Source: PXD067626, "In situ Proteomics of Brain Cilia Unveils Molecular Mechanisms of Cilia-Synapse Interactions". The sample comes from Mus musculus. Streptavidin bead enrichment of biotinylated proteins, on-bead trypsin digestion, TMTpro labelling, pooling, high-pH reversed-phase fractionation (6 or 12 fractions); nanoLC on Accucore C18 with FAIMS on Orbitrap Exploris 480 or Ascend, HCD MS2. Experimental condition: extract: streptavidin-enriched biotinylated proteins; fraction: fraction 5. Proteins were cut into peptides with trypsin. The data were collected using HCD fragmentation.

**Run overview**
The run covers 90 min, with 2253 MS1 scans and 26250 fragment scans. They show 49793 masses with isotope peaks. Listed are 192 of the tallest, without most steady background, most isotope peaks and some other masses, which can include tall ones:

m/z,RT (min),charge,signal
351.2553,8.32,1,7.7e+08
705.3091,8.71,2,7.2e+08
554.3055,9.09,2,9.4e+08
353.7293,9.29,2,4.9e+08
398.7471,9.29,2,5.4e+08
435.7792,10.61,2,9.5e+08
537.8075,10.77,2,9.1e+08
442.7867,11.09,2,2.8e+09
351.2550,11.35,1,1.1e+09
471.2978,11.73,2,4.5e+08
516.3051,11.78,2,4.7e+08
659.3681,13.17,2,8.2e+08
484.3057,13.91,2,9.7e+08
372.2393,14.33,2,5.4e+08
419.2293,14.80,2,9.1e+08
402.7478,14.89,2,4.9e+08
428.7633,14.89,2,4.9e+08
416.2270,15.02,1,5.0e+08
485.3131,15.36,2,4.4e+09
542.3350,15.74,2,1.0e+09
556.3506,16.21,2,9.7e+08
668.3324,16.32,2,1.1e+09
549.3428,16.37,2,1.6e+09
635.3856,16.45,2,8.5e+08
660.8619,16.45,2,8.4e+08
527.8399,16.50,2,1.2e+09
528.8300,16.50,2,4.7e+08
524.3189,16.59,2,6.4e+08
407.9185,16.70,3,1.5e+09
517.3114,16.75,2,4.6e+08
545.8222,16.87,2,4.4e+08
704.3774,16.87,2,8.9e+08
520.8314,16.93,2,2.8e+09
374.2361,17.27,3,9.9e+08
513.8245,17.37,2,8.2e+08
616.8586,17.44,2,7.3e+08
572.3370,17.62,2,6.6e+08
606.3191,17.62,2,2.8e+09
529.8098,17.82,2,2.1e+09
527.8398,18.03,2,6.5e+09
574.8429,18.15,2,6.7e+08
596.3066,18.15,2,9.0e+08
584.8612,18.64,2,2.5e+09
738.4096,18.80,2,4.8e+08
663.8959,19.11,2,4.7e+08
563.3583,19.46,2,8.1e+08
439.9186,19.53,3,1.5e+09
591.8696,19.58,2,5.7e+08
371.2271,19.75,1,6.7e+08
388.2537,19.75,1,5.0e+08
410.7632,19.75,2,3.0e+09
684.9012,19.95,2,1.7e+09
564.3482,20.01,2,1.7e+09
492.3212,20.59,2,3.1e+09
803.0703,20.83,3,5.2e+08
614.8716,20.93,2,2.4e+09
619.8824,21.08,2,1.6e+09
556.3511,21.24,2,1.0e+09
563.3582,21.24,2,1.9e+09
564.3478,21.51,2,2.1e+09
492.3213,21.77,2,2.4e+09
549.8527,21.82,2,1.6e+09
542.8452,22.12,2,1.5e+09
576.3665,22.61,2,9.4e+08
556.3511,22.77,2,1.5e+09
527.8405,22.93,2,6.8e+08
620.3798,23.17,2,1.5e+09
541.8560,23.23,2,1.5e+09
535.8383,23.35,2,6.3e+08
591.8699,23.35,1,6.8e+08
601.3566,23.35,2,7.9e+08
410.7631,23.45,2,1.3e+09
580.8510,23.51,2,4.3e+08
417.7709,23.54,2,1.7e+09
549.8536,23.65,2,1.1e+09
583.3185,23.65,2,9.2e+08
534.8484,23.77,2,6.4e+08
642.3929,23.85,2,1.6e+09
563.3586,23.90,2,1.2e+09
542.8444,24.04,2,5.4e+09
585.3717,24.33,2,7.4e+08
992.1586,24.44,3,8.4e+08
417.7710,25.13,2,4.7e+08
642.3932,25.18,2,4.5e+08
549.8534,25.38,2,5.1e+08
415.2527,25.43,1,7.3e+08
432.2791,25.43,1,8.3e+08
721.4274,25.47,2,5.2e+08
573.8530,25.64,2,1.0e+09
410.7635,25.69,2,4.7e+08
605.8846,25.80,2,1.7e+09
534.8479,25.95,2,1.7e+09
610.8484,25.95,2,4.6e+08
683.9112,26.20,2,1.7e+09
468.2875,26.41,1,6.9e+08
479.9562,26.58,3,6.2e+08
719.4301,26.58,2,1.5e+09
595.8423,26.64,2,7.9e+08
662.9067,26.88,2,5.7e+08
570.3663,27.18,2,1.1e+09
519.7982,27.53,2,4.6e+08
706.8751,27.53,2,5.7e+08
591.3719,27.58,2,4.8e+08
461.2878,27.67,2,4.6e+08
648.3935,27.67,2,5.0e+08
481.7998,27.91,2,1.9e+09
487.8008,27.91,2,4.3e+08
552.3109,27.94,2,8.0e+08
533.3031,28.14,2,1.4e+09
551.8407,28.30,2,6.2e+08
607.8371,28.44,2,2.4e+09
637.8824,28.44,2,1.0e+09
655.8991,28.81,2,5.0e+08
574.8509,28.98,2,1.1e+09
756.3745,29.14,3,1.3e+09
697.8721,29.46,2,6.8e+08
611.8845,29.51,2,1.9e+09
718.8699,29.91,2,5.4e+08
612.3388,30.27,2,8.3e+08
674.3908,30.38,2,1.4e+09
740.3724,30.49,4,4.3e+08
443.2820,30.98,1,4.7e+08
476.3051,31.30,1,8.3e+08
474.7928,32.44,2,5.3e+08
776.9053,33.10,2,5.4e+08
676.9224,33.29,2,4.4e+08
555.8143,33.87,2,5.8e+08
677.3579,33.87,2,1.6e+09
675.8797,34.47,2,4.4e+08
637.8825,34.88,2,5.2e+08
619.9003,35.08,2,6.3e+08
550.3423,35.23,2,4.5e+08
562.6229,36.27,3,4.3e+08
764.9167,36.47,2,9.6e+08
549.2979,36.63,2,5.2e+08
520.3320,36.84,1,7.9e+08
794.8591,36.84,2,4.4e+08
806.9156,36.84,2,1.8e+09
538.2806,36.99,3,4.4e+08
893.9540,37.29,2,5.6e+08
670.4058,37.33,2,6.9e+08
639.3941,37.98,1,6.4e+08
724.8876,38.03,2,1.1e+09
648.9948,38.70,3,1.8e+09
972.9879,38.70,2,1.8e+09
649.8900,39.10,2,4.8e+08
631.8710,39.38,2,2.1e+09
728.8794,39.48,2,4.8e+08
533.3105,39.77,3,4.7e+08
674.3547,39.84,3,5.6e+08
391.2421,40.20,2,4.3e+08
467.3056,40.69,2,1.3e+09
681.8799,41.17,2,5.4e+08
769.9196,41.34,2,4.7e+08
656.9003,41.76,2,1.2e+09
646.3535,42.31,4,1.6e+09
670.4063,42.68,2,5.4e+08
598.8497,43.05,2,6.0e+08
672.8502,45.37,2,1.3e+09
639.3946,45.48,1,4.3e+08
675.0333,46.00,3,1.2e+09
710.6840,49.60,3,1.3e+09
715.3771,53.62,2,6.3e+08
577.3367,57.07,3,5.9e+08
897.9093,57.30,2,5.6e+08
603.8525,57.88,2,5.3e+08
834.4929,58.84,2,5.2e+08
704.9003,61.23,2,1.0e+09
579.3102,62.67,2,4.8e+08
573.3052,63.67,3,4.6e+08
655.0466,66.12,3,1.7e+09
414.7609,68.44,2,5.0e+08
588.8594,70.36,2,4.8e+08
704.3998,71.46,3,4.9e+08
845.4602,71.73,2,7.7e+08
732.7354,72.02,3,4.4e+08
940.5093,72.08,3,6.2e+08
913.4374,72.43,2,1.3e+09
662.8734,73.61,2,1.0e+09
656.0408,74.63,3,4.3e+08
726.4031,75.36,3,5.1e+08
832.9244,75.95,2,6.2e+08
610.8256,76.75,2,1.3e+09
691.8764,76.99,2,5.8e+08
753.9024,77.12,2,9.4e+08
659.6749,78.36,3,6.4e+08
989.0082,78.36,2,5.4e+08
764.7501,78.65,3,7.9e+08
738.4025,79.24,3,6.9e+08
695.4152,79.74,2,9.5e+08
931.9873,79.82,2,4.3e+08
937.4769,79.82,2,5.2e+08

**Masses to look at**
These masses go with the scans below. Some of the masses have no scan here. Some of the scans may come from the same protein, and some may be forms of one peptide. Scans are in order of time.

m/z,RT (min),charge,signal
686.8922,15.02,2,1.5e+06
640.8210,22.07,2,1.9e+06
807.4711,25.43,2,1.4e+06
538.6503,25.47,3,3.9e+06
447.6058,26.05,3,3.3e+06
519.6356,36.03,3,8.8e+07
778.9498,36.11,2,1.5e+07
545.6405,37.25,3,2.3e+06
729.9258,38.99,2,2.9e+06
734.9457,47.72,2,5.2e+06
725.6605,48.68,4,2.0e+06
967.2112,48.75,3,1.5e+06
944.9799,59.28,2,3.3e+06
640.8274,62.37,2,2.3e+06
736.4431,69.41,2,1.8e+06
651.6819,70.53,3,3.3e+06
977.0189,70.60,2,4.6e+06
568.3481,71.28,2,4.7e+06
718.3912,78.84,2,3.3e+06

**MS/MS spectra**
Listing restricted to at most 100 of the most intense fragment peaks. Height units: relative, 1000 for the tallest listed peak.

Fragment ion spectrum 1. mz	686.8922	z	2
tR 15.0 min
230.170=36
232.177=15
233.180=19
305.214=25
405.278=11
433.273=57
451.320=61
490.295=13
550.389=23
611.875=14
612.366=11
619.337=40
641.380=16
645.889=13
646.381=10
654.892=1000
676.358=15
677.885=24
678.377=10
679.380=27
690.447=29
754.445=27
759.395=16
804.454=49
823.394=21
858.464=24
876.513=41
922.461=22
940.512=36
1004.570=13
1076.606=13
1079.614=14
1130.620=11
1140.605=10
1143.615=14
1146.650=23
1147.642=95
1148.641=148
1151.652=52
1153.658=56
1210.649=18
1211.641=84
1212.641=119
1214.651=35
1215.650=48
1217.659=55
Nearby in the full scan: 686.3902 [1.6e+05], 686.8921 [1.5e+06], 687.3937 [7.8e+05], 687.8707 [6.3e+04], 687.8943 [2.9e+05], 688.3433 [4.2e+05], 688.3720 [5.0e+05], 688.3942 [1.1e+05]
Marked peaks:
y1: 451.320
y2: 550.389
y4: 754.445
y6: 940.512
b1: 433.273
b2: 490.295
b3: 619.337
b4: 676.358
b5: 823.394
b6: 922.461
y4-64: 690.447
y6-64: 876.513
b5-64: 759.395
b6-64: 858.464
a1: 405.278
precursor-64^2+: 654.892
precursor-18^2+: 677.885
precursor-17^2+: 678.377
cleaved tag: 305.214
Assignment: (tmtpro)-QGEGM(ox)VK(tmtpro)
How sure: high, 90%
Alternatives: none found

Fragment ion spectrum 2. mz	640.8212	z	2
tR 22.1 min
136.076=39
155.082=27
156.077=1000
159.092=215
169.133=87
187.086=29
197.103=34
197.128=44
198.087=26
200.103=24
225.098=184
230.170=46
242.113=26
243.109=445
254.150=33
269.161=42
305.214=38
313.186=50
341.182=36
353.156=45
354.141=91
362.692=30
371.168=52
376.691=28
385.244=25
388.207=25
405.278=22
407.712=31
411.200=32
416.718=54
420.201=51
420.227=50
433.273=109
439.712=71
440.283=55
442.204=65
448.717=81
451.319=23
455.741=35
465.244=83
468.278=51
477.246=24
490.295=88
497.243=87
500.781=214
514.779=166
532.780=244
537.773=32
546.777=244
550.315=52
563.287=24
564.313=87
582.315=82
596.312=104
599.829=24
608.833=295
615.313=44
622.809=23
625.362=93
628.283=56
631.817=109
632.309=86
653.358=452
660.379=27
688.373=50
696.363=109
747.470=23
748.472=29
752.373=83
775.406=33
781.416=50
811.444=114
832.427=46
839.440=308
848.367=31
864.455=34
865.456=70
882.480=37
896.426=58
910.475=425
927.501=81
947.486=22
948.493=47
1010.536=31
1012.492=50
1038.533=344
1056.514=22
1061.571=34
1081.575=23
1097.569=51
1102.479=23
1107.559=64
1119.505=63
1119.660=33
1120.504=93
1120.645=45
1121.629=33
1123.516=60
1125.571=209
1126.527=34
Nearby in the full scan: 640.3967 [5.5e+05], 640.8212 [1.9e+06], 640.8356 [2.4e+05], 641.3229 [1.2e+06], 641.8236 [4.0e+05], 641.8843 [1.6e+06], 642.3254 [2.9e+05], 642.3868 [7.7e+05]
Marked peaks:
y1: 156.077
y2: 243.109
y3: 371.168
y4: 442.204
y5: 628.283
y7: 848.367
b1: 433.273
b2: 490.295
b3: 653.358
b4: 839.440
b5: 910.475
b6: 1038.533
b7: 1125.571
y2-18: 225.098
y3-18: 353.156
y3-17: 354.141
b7-18: 1107.559
a1: 405.278
a3: 625.362
a4: 811.444
a5: 882.480
a6: 1010.536
a7: 1097.569
precursor-18^2+: 631.817
precursor-17^2+: 632.309
AQ internal: 200.103
immonium Y: 136.076
immonium W: 159.092
cleaved tag: 305.214
Assignment: (tmtpro)-QGYWAQSH
How sure: very high, 99%
Alternatives: none found

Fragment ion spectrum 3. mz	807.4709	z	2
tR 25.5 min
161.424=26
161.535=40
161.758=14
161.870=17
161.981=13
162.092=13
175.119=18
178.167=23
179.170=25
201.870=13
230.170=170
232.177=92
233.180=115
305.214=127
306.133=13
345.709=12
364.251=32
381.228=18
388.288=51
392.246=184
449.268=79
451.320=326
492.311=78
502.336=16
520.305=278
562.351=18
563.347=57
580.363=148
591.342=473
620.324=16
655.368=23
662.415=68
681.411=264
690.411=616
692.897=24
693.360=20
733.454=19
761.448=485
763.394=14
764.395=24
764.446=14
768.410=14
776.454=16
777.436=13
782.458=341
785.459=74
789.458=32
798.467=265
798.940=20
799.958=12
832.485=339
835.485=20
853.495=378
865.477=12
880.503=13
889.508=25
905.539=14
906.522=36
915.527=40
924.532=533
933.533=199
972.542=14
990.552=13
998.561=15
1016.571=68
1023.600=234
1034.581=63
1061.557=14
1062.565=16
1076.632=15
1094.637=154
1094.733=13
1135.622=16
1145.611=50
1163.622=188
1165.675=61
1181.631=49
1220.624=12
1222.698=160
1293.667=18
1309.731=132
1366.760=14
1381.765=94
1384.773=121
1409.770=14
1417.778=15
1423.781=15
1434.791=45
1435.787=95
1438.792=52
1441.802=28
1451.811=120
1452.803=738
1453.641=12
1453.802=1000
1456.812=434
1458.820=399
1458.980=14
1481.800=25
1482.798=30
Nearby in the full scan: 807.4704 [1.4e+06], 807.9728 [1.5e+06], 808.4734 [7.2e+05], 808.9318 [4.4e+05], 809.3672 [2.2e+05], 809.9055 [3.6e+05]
Marked peaks:
y1: 451.320
y2: 580.363
y3: 681.411
y4: 782.458
y5: 853.495
y6: 924.532
y7: 1023.600
y8: 1094.637
y9: 1165.675
y10: 1222.698
b1: 392.246
b2: 449.268
b3: 520.305
b4: 591.342
b5: 690.411
b6: 761.448
b7: 832.485
b8: 933.533
b9: 1034.581
b10: 1163.622
y2-18: 562.351
y4-18: 764.446
y5-18: 835.485
y6-18: 906.522
y8-18: 1076.632
b8-18: 915.527
b9-18: 1016.571
b10-18: 1145.611
a1: 364.251
a3: 492.311
a4: 563.347
a5: 662.415
a6: 733.454
a8: 905.539
a10: 1135.622
precursor-18^2+: 798.467
cleaved tag: 305.214
Assignment: (tmtpro)-SGAAVAATTEK(tmtpro)
How sure: very high, 99%
Alternatives: none found

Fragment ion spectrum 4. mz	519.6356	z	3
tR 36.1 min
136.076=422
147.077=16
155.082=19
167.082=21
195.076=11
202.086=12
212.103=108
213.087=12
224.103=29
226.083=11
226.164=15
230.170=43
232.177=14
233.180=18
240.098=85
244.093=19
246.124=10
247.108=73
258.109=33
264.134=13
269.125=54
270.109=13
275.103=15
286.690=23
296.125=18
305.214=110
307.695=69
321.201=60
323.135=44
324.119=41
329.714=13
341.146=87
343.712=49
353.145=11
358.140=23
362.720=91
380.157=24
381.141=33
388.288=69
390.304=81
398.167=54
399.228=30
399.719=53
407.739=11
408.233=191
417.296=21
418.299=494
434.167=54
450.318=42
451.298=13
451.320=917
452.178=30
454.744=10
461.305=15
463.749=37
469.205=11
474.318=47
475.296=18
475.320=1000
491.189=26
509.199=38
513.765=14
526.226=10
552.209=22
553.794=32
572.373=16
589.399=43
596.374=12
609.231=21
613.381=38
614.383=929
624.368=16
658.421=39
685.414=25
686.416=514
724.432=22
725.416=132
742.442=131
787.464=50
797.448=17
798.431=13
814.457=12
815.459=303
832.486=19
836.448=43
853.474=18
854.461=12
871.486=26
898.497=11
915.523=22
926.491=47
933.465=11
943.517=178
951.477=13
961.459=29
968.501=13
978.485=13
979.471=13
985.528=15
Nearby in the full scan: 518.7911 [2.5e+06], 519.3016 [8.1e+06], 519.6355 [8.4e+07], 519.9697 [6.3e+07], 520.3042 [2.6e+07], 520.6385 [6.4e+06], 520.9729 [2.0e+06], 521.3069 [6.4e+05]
Marked peaks:
y1: 451.320
y1^2+: 226.164
y2: 614.383
y2^2+: 307.695
y3: 742.442
y4: 871.486
y5: 985.528
b1: 418.299
b2: 475.320
b3: 572.373
b4: 686.416
b5: 815.459
b6: 943.517
y2-18: 596.374
y3-18: 724.432
y3-17: 725.416
y4-18: 853.474
y4-17: 854.461
y5-17: 968.501
b5-18: 797.448
b5-17: 798.431
b6-17: 926.491
a1: 390.304
a4: 658.421
a5: 787.464
a6: 915.523
GP internal: 155.082
PN internal: 212.103
NE-18 internal: 226.083
EQ-18 internal: 240.098
NE internal: 244.093
EQ internal: 258.109
GPN internal: 269.125
PNE-18 internal: 323.135
PNE internal: 341.146
GPNE internal: 398.167
PNEQ internal: 469.205
immonium Y: 136.076
cleaved tag: 305.214
Assignment: (tmtpro)-LGPNEQYK(tmtpro)
How sure: very high, 99%
Alternatives: none found

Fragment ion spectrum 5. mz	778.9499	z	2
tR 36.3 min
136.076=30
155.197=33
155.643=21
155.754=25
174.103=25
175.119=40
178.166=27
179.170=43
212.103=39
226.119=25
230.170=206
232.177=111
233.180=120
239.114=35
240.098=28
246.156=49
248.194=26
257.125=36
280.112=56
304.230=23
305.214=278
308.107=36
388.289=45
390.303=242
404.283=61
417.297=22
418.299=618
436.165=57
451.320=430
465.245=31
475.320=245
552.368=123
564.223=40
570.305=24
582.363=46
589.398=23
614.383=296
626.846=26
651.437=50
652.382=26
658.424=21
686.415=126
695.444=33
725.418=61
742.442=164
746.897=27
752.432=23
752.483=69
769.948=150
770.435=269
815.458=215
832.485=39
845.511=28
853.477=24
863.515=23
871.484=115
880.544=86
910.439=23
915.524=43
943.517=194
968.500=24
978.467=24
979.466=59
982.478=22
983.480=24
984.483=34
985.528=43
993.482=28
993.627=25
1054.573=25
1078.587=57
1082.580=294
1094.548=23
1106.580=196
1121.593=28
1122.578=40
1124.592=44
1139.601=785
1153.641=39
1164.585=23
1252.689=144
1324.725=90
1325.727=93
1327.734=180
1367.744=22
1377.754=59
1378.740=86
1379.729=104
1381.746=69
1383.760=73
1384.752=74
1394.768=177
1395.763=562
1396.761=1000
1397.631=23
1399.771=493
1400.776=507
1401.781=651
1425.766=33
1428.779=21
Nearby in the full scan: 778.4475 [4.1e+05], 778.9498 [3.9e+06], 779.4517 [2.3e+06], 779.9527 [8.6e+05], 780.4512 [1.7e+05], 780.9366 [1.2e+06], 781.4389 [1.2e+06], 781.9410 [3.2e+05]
The same neutral mass as scan 4, at another charge and at about the same time. Recurring here: that scan's b4, b5, b6, y1, y2, y3, y4 and y5.
Marked peaks:
y1: 451.320
y2: 614.383
y3: 742.442
y4: 871.484
y5: 985.528
y6: 1082.580
y7: 1139.601
y7^2+: 570.305
b1: 418.299
b2: 475.320
b4: 686.415
b5: 815.458
b6: 943.517
b7: 1106.580
y3-17: 725.418
y4-18: 853.477
y5-17: 968.500
y7-18: 1121.593
y7-17: 1122.578
a1: 390.303
a4: 658.424
a6: 915.524
a7: 1078.587
precursor-18^2+: 769.948
precursor-17^2+: 770.435
immonium Y: 136.076
cleaved tag: 305.214
Assignment: (tmtpro)-LGPNEQYK(tmtpro)
How sure: very high, 99%
Alternatives: none found

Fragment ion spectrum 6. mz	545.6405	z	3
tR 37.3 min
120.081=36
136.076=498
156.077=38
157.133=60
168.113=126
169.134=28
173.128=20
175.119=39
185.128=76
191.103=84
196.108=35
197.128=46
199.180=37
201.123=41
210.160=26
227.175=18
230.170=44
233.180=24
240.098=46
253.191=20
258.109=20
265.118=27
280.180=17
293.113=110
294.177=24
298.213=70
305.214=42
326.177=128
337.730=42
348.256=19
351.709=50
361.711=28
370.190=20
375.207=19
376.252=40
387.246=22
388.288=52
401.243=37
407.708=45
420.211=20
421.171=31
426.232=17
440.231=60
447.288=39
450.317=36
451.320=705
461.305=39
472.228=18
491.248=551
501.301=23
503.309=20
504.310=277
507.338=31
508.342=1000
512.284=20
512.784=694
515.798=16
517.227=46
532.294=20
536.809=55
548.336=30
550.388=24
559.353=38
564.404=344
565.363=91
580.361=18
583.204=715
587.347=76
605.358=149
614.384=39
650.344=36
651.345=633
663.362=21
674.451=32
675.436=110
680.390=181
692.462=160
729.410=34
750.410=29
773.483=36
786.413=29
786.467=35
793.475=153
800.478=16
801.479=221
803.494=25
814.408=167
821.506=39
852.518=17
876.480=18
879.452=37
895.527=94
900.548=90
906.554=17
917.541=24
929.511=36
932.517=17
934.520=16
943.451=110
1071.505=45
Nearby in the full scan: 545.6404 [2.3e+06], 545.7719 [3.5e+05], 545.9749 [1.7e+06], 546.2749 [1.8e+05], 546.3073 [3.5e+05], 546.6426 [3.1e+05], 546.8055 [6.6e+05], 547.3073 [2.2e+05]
Marked peaks:
y1: 451.320
y2: 564.404
y3: 692.462
y4: 821.506
b1: 376.252
b2: 447.288
b3: 504.310
b4: 651.345
b5: 814.408
b6: 943.451
b7: 1071.505
y3-18: 674.451
y3-17: 675.436
y4-18: 803.494
b4-64: 587.347
b5-64: 750.410
b6-64: 879.452
a1: 348.256
a5: 786.413
YEQ internal: 421.171
immonium Y: 136.076
cleaved tag: 305.214
Assignment: (tmtpro)-AAGM(ox)YEQLK(tmtpro)
How sure: very high, 99%
Alternatives: none found

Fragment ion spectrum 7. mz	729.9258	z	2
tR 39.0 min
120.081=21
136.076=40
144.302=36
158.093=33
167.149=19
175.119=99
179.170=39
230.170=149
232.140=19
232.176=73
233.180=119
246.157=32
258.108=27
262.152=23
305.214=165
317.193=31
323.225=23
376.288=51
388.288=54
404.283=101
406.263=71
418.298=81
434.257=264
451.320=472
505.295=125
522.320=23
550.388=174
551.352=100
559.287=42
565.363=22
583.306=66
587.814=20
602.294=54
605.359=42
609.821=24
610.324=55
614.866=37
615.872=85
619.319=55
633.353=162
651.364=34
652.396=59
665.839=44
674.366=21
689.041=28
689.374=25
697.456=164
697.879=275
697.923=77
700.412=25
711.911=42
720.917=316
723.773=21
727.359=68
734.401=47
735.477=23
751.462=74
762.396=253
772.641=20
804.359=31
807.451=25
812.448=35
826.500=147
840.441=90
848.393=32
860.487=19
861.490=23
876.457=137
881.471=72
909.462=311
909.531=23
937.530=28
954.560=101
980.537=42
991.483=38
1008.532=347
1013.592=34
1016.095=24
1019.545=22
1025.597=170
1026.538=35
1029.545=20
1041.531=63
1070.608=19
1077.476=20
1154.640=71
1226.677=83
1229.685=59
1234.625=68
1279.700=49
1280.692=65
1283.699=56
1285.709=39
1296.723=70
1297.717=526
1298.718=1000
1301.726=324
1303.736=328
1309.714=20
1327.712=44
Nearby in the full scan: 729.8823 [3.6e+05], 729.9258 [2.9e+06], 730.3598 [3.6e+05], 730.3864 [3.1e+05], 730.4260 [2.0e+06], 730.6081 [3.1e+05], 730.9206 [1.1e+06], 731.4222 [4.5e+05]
Marked peaks:
y1: 451.320
y2: 550.388
y3: 697.456
y4: 826.500
y5: 954.560
y6: 1025.597
b1: 434.257
b2: 505.295
b3: 633.353
b4: 762.396
b5: 909.462
b6: 1008.532
y5-17: 937.530
a1: 406.263
a3: 605.359
a4: 734.401
a5: 881.471
a6: 980.537
precursor-18^2+: 720.917
immonium F: 120.081
cleaved tag: 305.214
Assignment: (tmtpro)-EAQEFVK(tmtpro)
How sure: very high, 99%
Alternatives: none found

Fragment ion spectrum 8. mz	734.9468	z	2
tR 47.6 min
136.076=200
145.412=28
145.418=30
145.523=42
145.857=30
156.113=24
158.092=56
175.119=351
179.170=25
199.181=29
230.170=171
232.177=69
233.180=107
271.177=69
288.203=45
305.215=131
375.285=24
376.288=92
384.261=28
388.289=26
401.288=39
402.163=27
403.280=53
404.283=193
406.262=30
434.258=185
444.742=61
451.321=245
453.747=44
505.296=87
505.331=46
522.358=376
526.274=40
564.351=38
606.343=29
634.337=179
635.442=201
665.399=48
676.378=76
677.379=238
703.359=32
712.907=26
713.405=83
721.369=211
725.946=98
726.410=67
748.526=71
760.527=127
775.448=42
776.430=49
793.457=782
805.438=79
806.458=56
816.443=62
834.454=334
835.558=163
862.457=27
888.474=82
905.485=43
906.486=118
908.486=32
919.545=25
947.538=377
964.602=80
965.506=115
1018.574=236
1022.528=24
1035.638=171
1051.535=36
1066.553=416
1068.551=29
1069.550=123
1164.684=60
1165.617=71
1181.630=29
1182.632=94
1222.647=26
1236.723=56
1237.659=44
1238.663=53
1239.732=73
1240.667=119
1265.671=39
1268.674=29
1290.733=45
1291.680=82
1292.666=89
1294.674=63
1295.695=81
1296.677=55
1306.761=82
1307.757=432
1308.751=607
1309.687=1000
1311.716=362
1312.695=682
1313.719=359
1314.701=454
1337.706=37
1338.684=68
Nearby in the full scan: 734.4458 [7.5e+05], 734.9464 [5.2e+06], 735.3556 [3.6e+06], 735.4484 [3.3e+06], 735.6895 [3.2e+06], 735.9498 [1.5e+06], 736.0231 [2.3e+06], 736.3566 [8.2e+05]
Marked peaks:
y1: 451.321
y2: 522.358
y3: 635.442
y4: 748.526
y5: 835.558
y6: 964.602
y7: 1035.638
b1: 434.258
b2: 505.296
b3: 634.337
b4: 721.369
b5: 834.454
b6: 947.538
b7: 1018.574
y2-17: 505.331
b4-18: 703.359
b5-18: 816.443
a1: 406.262
a3: 606.343
a5: 806.458
a6: 919.545
precursor-18^2+: 725.946
cleaved tag: 305.215
Assignment: (tmtpro)-EAESLIAK(tmtpro)
How sure: very high, 99%
Alternatives: none found
Apparently also in the isolation window: (tmtpro)-VTGDQTYLLR (2+, m/z 735.42): y1 175.119, y2 288.203, y3 401.288, y4 564.351, y5 665.399, b4 677.379, y6 793.457, b5 805.438, b6 906.486, y7 908.486, y8 965.506, y9 1066.553, b7 1069.550, b8 1182.632

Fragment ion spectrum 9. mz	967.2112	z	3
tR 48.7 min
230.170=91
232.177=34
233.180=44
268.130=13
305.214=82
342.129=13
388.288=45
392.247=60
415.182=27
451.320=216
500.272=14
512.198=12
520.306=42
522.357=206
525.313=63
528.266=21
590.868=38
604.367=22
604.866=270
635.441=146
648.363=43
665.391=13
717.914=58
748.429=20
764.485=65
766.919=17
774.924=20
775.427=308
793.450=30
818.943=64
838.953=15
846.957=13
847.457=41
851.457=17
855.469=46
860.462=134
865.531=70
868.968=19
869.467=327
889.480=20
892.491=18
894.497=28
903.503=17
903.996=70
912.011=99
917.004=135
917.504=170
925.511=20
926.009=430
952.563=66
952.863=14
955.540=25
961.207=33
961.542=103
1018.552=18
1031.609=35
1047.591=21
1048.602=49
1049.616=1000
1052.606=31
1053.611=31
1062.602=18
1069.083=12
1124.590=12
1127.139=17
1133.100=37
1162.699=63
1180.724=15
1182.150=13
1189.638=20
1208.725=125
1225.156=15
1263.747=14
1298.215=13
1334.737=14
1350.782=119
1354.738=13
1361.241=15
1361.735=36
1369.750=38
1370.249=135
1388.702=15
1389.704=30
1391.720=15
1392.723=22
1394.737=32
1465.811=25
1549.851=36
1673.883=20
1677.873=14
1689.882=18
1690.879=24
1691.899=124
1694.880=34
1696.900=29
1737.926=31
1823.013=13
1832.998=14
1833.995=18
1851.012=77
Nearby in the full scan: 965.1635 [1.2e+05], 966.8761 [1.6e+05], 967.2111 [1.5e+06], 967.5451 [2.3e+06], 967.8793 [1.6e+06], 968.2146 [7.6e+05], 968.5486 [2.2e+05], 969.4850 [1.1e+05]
Marked peaks:
y1: 451.320
y2: 522.357
y3: 635.441
y4: 764.485
y5: 865.531
y6: 952.563
y7: 1049.616
y7^2+: 525.313
y8: 1162.699
y9: 1263.747
y10: 1350.782
y11: 1465.811
y13: 1691.899
y14^2+: 1062.602
b1: 392.247
b2: 520.306
b3: 648.363
b5: 1208.725
b5^2+: 604.866
b7^2+: 717.914
b8: 1549.851
b8^2+: 775.427
b9^2+: 818.943
b10: 1737.926
b10^2+: 869.467
b11: 1851.012
b11^2+: 926.009
b15^2+: 1133.100
b16^2+: 1189.638
b17^2+: 1225.156
y7-18: 1031.609
y13-18: 1673.883
y16-17^2+: 1182.150
b8-17^2+: 766.919
b10-18^2+: 860.462
b11-18: 1832.998
b11-17: 1833.995
b11-18^2+: 917.004
b11-17^2+: 917.504
b15-17^2+: 1124.590
a5: 1180.724
a11: 1823.013
precursor-18^3+: 961.207
precursor-17^3+: 961.542
PED internal: 342.129
PSTE internal: 415.182
PSTEL internal: 528.266
cleaved tag: 305.214
Assignment: (tmtpro)-SQQQK(tmtpro)PEDSTIPSTELAK(tmtpro)
How sure: very high, 99%
Alternatives: none found

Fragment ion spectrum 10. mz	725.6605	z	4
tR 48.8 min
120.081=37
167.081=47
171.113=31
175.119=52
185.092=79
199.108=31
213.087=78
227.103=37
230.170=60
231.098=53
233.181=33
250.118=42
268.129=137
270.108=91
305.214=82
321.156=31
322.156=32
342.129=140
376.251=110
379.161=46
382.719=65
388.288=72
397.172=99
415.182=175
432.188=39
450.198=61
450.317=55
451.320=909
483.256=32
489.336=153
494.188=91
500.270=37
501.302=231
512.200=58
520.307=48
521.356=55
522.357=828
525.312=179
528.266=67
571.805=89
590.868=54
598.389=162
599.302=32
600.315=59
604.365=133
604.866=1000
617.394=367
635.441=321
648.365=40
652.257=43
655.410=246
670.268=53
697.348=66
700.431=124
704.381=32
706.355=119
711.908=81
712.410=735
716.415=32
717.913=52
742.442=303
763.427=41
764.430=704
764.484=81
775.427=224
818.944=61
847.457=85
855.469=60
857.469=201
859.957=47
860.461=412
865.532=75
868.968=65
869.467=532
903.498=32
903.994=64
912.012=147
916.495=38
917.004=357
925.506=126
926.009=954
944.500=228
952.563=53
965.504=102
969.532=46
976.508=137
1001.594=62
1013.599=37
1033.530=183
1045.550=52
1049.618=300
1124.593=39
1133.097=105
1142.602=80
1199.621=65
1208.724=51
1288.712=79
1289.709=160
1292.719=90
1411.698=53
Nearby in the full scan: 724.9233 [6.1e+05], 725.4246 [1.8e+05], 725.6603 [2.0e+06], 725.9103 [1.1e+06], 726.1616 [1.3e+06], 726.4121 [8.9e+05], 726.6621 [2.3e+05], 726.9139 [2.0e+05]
The same neutral mass as scan 9, in a different charge state and at about the same time. Shared peaks include that scan's y1, y2, y3, y4, y5, y6, y7 and y7^2+.
Marked peaks:
y1: 451.320
y2: 522.357
y3: 635.441
y4: 764.484
y5: 865.532
y6: 952.563
y7: 1049.618
y7^2+: 525.312
b2: 520.307
b3: 648.365
b5: 1208.724
b5^2+: 604.866
b7^2+: 717.913
b8^2+: 775.427
b9^2+: 818.944
b10^2+: 869.467
b11^2+: 926.009
b15^2+: 1133.097
b10-18^2+: 860.461
b11-18^2+: 917.004
b15-17^2+: 1124.593
PS-18 internal: 167.081
PS internal: 185.092
PE-28 internal: 199.108
TE-18 internal: 213.087
PE internal: 227.103
TE internal: 231.098
PED internal: 342.129
PSTE internal: 415.182
PSTEL internal: 528.266
PSTELA internal: 599.302
cleaved tag: 305.214
Assignment: (tmtpro)-SQQQK(tmtpro)PEDSTIPSTELAK(tmtpro)
How sure: very high, 99%
Alternatives: none found

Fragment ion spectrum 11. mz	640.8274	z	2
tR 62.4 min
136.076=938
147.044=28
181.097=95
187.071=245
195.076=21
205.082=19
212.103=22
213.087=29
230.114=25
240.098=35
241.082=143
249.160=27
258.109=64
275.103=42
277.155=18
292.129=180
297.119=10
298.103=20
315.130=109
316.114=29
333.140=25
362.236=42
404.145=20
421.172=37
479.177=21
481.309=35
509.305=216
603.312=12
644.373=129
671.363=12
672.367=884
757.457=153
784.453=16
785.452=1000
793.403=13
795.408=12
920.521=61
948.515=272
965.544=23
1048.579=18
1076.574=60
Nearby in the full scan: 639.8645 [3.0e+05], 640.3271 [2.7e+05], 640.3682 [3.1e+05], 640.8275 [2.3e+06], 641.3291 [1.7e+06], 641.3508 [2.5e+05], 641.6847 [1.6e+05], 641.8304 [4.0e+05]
Marked peaks:
y2: 205.082
y3: 333.140
b1: 362.236
b2: 509.305
b3: 672.367
b4: 785.452
b5: 948.515
b6: 1076.574
y2-18: 187.071
y3-18: 315.130
y3-17: 316.114
y4-17: 479.177
a2: 481.309
a3: 644.373
a4: 757.457
a5: 920.521
a6: 1048.579
QE-28 internal: 230.114
QE-18 internal: 240.098
YI-28 internal: 249.160
QE internal: 258.109
YI internal: 277.155
YQ internal: 292.129
YQE internal: 421.172
immonium Y: 136.076
Assignment: (tmtpro)-GFYIYQEG
How sure: very high, 99%
Alternatives: none found

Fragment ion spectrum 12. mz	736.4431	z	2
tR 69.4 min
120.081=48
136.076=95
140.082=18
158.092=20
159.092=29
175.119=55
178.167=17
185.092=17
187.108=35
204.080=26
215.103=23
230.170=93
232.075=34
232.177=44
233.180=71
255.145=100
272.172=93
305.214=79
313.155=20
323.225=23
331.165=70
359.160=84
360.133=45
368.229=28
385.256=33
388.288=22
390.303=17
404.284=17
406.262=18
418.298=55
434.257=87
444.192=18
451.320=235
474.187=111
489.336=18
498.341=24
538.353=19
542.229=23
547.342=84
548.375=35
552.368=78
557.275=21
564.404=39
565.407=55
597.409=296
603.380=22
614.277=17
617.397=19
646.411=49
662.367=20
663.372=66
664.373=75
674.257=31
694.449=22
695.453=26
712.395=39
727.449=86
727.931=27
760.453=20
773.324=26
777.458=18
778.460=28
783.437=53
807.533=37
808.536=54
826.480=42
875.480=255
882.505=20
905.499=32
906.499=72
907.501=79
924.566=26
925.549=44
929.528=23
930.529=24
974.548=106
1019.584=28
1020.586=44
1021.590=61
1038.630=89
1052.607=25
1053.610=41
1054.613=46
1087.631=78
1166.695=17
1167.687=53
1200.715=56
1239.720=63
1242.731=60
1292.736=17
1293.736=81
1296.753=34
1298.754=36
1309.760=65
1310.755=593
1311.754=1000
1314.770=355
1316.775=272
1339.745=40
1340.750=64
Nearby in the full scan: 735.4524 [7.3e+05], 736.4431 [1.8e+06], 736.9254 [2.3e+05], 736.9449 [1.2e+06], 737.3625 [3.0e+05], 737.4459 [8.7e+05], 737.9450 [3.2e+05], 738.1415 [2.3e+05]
Marked peaks:
y1: 175.119
y2: 272.172
y3: 385.256
y4: 498.341
y5: 597.409
y7: 826.480
y8: 925.549
y9: 1038.630
b1: 434.257
b2: 547.342
b3: 646.411
b4: 760.453
b5: 875.480
b6: 974.548
b7: 1087.631
b8: 1200.715
y1-17: 158.092
y2-17: 255.145
y3-17: 368.229
a1: 406.262
precursor-17^2+: 727.931
cleaved tag: 305.214
Assignment: (tmtpro)-ELVNDVILPR
How sure: very high, 99%
Alternatives: none found

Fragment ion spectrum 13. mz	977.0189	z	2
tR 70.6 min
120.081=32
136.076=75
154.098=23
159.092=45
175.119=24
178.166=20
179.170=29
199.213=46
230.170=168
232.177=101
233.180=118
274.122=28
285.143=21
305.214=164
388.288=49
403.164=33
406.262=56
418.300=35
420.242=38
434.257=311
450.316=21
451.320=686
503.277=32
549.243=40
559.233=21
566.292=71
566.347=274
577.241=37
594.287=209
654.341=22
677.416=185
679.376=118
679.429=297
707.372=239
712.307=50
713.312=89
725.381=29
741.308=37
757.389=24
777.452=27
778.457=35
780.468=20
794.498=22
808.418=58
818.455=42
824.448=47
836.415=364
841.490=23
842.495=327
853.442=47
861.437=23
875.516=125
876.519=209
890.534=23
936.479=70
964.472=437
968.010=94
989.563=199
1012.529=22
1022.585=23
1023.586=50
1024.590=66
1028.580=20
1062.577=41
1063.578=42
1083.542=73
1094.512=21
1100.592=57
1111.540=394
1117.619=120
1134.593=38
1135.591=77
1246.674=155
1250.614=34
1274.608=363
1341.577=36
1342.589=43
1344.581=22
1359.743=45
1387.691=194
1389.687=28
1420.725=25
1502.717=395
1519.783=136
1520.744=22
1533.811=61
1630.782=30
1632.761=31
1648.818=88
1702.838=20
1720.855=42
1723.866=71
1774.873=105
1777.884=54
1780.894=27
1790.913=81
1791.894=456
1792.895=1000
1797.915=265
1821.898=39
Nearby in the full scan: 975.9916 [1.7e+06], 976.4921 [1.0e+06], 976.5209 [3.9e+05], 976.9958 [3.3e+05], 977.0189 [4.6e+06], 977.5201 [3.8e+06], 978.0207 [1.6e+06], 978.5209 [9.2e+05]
Marked peaks:
y1: 451.320
y2: 566.347
y3: 679.429
y4: 842.495
y5: 989.563
y6: 1117.619
y7: 1246.674
y8: 1359.743
y9: 1519.783
b1: 434.257
b2: 594.287
b3: 707.372
b4: 836.415
b5: 964.472
b6: 1111.540
b7: 1274.608
b8: 1387.691
b9: 1502.717
y6-17: 1100.592
b6-17: 1094.512
a1: 406.262
a2: 566.292
a3: 679.376
a4: 808.418
a5: 936.479
a6: 1083.542
precursor-18^2+: 968.010
C(cam)I internal: 274.122
C(cam)IE internal: 403.164
immonium F: 120.081
immonium Y: 136.076
cleaved tag: 305.214
Assignment: (tmtpro)-EC(cam)IEQFYLDK(tmtpro)
How sure: very high, 99%
Alternatives: none found

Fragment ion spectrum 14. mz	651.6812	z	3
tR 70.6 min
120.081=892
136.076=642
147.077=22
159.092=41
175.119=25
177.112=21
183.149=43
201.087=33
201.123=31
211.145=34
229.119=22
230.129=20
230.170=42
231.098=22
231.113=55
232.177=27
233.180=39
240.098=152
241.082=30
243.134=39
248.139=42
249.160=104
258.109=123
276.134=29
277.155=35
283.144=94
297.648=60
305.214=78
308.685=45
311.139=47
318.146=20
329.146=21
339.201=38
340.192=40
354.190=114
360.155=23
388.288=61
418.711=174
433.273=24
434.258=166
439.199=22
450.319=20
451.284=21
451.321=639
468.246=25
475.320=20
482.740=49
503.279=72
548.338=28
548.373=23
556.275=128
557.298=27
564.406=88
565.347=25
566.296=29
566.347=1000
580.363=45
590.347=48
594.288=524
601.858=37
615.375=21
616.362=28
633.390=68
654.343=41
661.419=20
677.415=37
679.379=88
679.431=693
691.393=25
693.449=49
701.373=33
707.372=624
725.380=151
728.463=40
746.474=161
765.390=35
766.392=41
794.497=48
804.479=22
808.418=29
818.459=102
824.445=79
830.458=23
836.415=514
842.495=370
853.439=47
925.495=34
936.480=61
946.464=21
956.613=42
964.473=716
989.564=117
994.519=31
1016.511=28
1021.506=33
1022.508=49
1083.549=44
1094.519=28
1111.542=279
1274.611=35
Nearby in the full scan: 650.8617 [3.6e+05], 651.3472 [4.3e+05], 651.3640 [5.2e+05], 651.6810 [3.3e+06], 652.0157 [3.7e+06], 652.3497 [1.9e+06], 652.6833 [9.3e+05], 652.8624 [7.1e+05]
The same neutral mass as scan 13, in a different charge state and at about the same time. Shared peaks include that scan's b5, b6, b7, y1, y2, y3, y4 and y5.
Marked peaks:
y1: 451.321
y2: 566.347
y3: 679.431
y4: 842.495
y5: 989.564
b1: 434.258
b2: 594.288
b3: 707.372
b4: 836.415
b5: 964.473
b6: 1111.542
b7: 1274.611
y2-18: 548.338
y3-18: 661.419
b5-18: 946.464
b6-17: 1094.519
a2: 566.296
a3: 679.379
a4: 808.418
a5: 936.480
a6: 1083.549
LD-28 internal: 201.123
LD internal: 229.119
EQ-18 internal: 240.098
IE internal: 243.134
QF-28 internal: 248.139
YL-28 internal: 249.160
EQ internal: 258.109
QF internal: 276.134
YL internal: 277.155
FY-28 internal: 283.144
FY internal: 311.139
QFY internal: 439.199
immonium F: 120.081
immonium Y: 136.076
cleaved tag: 305.214
Assignment: (tmtpro)-EC(cam)IEQFYLDK(tmtpro)
How sure: very high, 99%
Alternatives: none found

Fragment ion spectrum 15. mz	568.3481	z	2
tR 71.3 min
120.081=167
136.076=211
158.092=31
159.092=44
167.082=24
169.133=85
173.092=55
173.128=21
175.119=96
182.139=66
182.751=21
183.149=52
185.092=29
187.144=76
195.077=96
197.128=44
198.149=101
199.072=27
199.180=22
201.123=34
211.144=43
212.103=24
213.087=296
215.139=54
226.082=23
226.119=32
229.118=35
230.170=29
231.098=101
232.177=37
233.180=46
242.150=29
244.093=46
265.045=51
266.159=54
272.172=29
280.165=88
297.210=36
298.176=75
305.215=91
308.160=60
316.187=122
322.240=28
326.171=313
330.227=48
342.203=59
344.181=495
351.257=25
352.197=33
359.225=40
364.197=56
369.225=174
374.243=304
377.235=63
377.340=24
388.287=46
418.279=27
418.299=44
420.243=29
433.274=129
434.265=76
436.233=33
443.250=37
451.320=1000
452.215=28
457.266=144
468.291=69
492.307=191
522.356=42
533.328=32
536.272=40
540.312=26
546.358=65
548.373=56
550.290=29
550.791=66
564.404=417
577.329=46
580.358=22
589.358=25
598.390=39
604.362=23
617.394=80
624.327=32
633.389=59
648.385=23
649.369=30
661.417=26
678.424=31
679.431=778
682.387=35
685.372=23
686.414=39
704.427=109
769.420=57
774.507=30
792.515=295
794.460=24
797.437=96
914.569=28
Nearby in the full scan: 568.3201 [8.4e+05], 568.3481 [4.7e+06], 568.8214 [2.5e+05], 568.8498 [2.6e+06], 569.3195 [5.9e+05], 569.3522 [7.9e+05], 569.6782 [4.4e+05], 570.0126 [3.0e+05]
Marked peaks:
y1: 451.320
y2: 564.404
y3: 679.431
y4: 792.515
b2: 231.098
b3: 344.181
b4: 457.266
b6: 685.372
y3-18: 661.417
y4-18: 774.507
b2-18: 213.087
b3-18: 326.171
a3: 316.187
TL-28 internal: 187.144
TL-18 internal: 197.128
LD-28 internal: 201.123
TL internal: 215.139
LD internal: 229.118
LLD internal: 342.203
TLLD internal: 443.250
cleaved tag: 305.215
Assignment: (ac)-STLLDIK(tmtpro)
How sure: high, 95%
Alternatives: none found

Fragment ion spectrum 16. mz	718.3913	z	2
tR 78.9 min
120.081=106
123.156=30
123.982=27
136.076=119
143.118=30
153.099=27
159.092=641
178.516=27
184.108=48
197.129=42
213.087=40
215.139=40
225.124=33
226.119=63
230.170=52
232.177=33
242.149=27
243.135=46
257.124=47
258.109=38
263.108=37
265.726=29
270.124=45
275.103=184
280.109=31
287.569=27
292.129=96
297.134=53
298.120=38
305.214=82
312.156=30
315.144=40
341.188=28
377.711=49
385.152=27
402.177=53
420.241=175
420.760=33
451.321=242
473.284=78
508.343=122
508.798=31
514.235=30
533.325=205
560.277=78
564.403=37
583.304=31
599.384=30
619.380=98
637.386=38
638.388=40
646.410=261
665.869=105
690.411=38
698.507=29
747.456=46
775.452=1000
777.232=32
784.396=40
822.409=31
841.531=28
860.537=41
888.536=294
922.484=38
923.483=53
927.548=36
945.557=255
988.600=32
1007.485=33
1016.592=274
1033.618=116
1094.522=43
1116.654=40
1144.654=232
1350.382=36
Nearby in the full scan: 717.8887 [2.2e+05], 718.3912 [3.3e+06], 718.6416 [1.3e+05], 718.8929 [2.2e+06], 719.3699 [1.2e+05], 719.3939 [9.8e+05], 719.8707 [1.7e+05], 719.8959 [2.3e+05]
Marked peaks:
y2: 292.129
b1: 420.241
b2: 533.325
b3: 646.410
b4: 775.452
b5: 888.536
b6: 945.557
b7: 1016.592
b8: 1144.654
y3-18: 402.177
b6-18: 927.548
a4: 747.456
a5: 860.537
a7: 988.600
a8: 1116.654
LE-28 internal: 215.139
LE-18 internal: 225.124
IGA internal: 242.149
LE internal: 243.135
GAQ internal: 257.124
QW internal: 315.144
immonium W: 159.092
cleaved tag: 305.214
Assignment: (tmtpro)-DILEIGAQWS
How sure: very high, 99%
Alternatives: none found

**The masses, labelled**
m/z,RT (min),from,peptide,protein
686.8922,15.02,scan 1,(tmtpro)-QGEGM(ox)VK(tmtpro),Fech
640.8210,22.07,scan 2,(tmtpro)-QGYWAQSH,Tbc1d24
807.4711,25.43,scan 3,(tmtpro)-SGAAVAATTEK(tmtpro),Fech
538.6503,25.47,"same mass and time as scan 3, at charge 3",(tmtpro)-SGAAVAATTEK(tmtpro),Fech
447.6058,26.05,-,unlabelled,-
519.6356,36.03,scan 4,(tmtpro)-LGPNEQYK(tmtpro),Ndufa4
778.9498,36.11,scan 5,(tmtpro)-LGPNEQYK(tmtpro),Ndufa4
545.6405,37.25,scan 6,(tmtpro)-AAGM(ox)YEQLK(tmtpro),Psmd8
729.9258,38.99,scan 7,(tmtpro)-EAQEFVK(tmtpro),Baiap3
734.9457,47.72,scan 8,(tmtpro)-EAESLIAK(tmtpro),Cct2
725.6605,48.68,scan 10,(tmtpro)-SQQQK(tmtpro)PEDSTIPSTELAK(tmtpro),Psmd8
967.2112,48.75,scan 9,(tmtpro)-SQQQK(tmtpro)PEDSTIPSTELAK(tmtpro),Psmd8
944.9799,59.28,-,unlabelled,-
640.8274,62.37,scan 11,(tmtpro)-GFYIYQEG,Hadha
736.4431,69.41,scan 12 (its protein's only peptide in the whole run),(tmtpro)-ELVNDVILPR,Nbeal1 (rests on one peptide)
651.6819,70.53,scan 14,(tmtpro)-EC(cam)IEQFYLDK(tmtpro),Baiap3
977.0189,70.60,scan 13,(tmtpro)-EC(cam)IEQFYLDK(tmtpro),Baiap3
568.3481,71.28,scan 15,(ac)-STLLDIK(tmtpro),Baiap3
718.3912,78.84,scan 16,(tmtpro)-DILEIGAQWS,Psmd8

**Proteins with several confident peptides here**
- Scans 1 and 3: 2 peptides of Ferrochelatase, mitochondrial (Fech, P22315). These scans cover residues 38-48 and 138-144 of its 422 residues.
- Scans 6, 9, 10 and 16: 3 peptides of 26S proteasome non-ATPase regulatory subunit 8 (Psmd8, Q9CX56). These scans cover residues 94-102, 149-158 and 323-340 of its 353 residues.
- Scans 7, 13, 14 and 15: 3 peptides of BAI1-associated protein 3 (Baiap3, Q80TT2). These scans cover residues 2-8, 954-963 and 1131-1137 of its 1150 residues.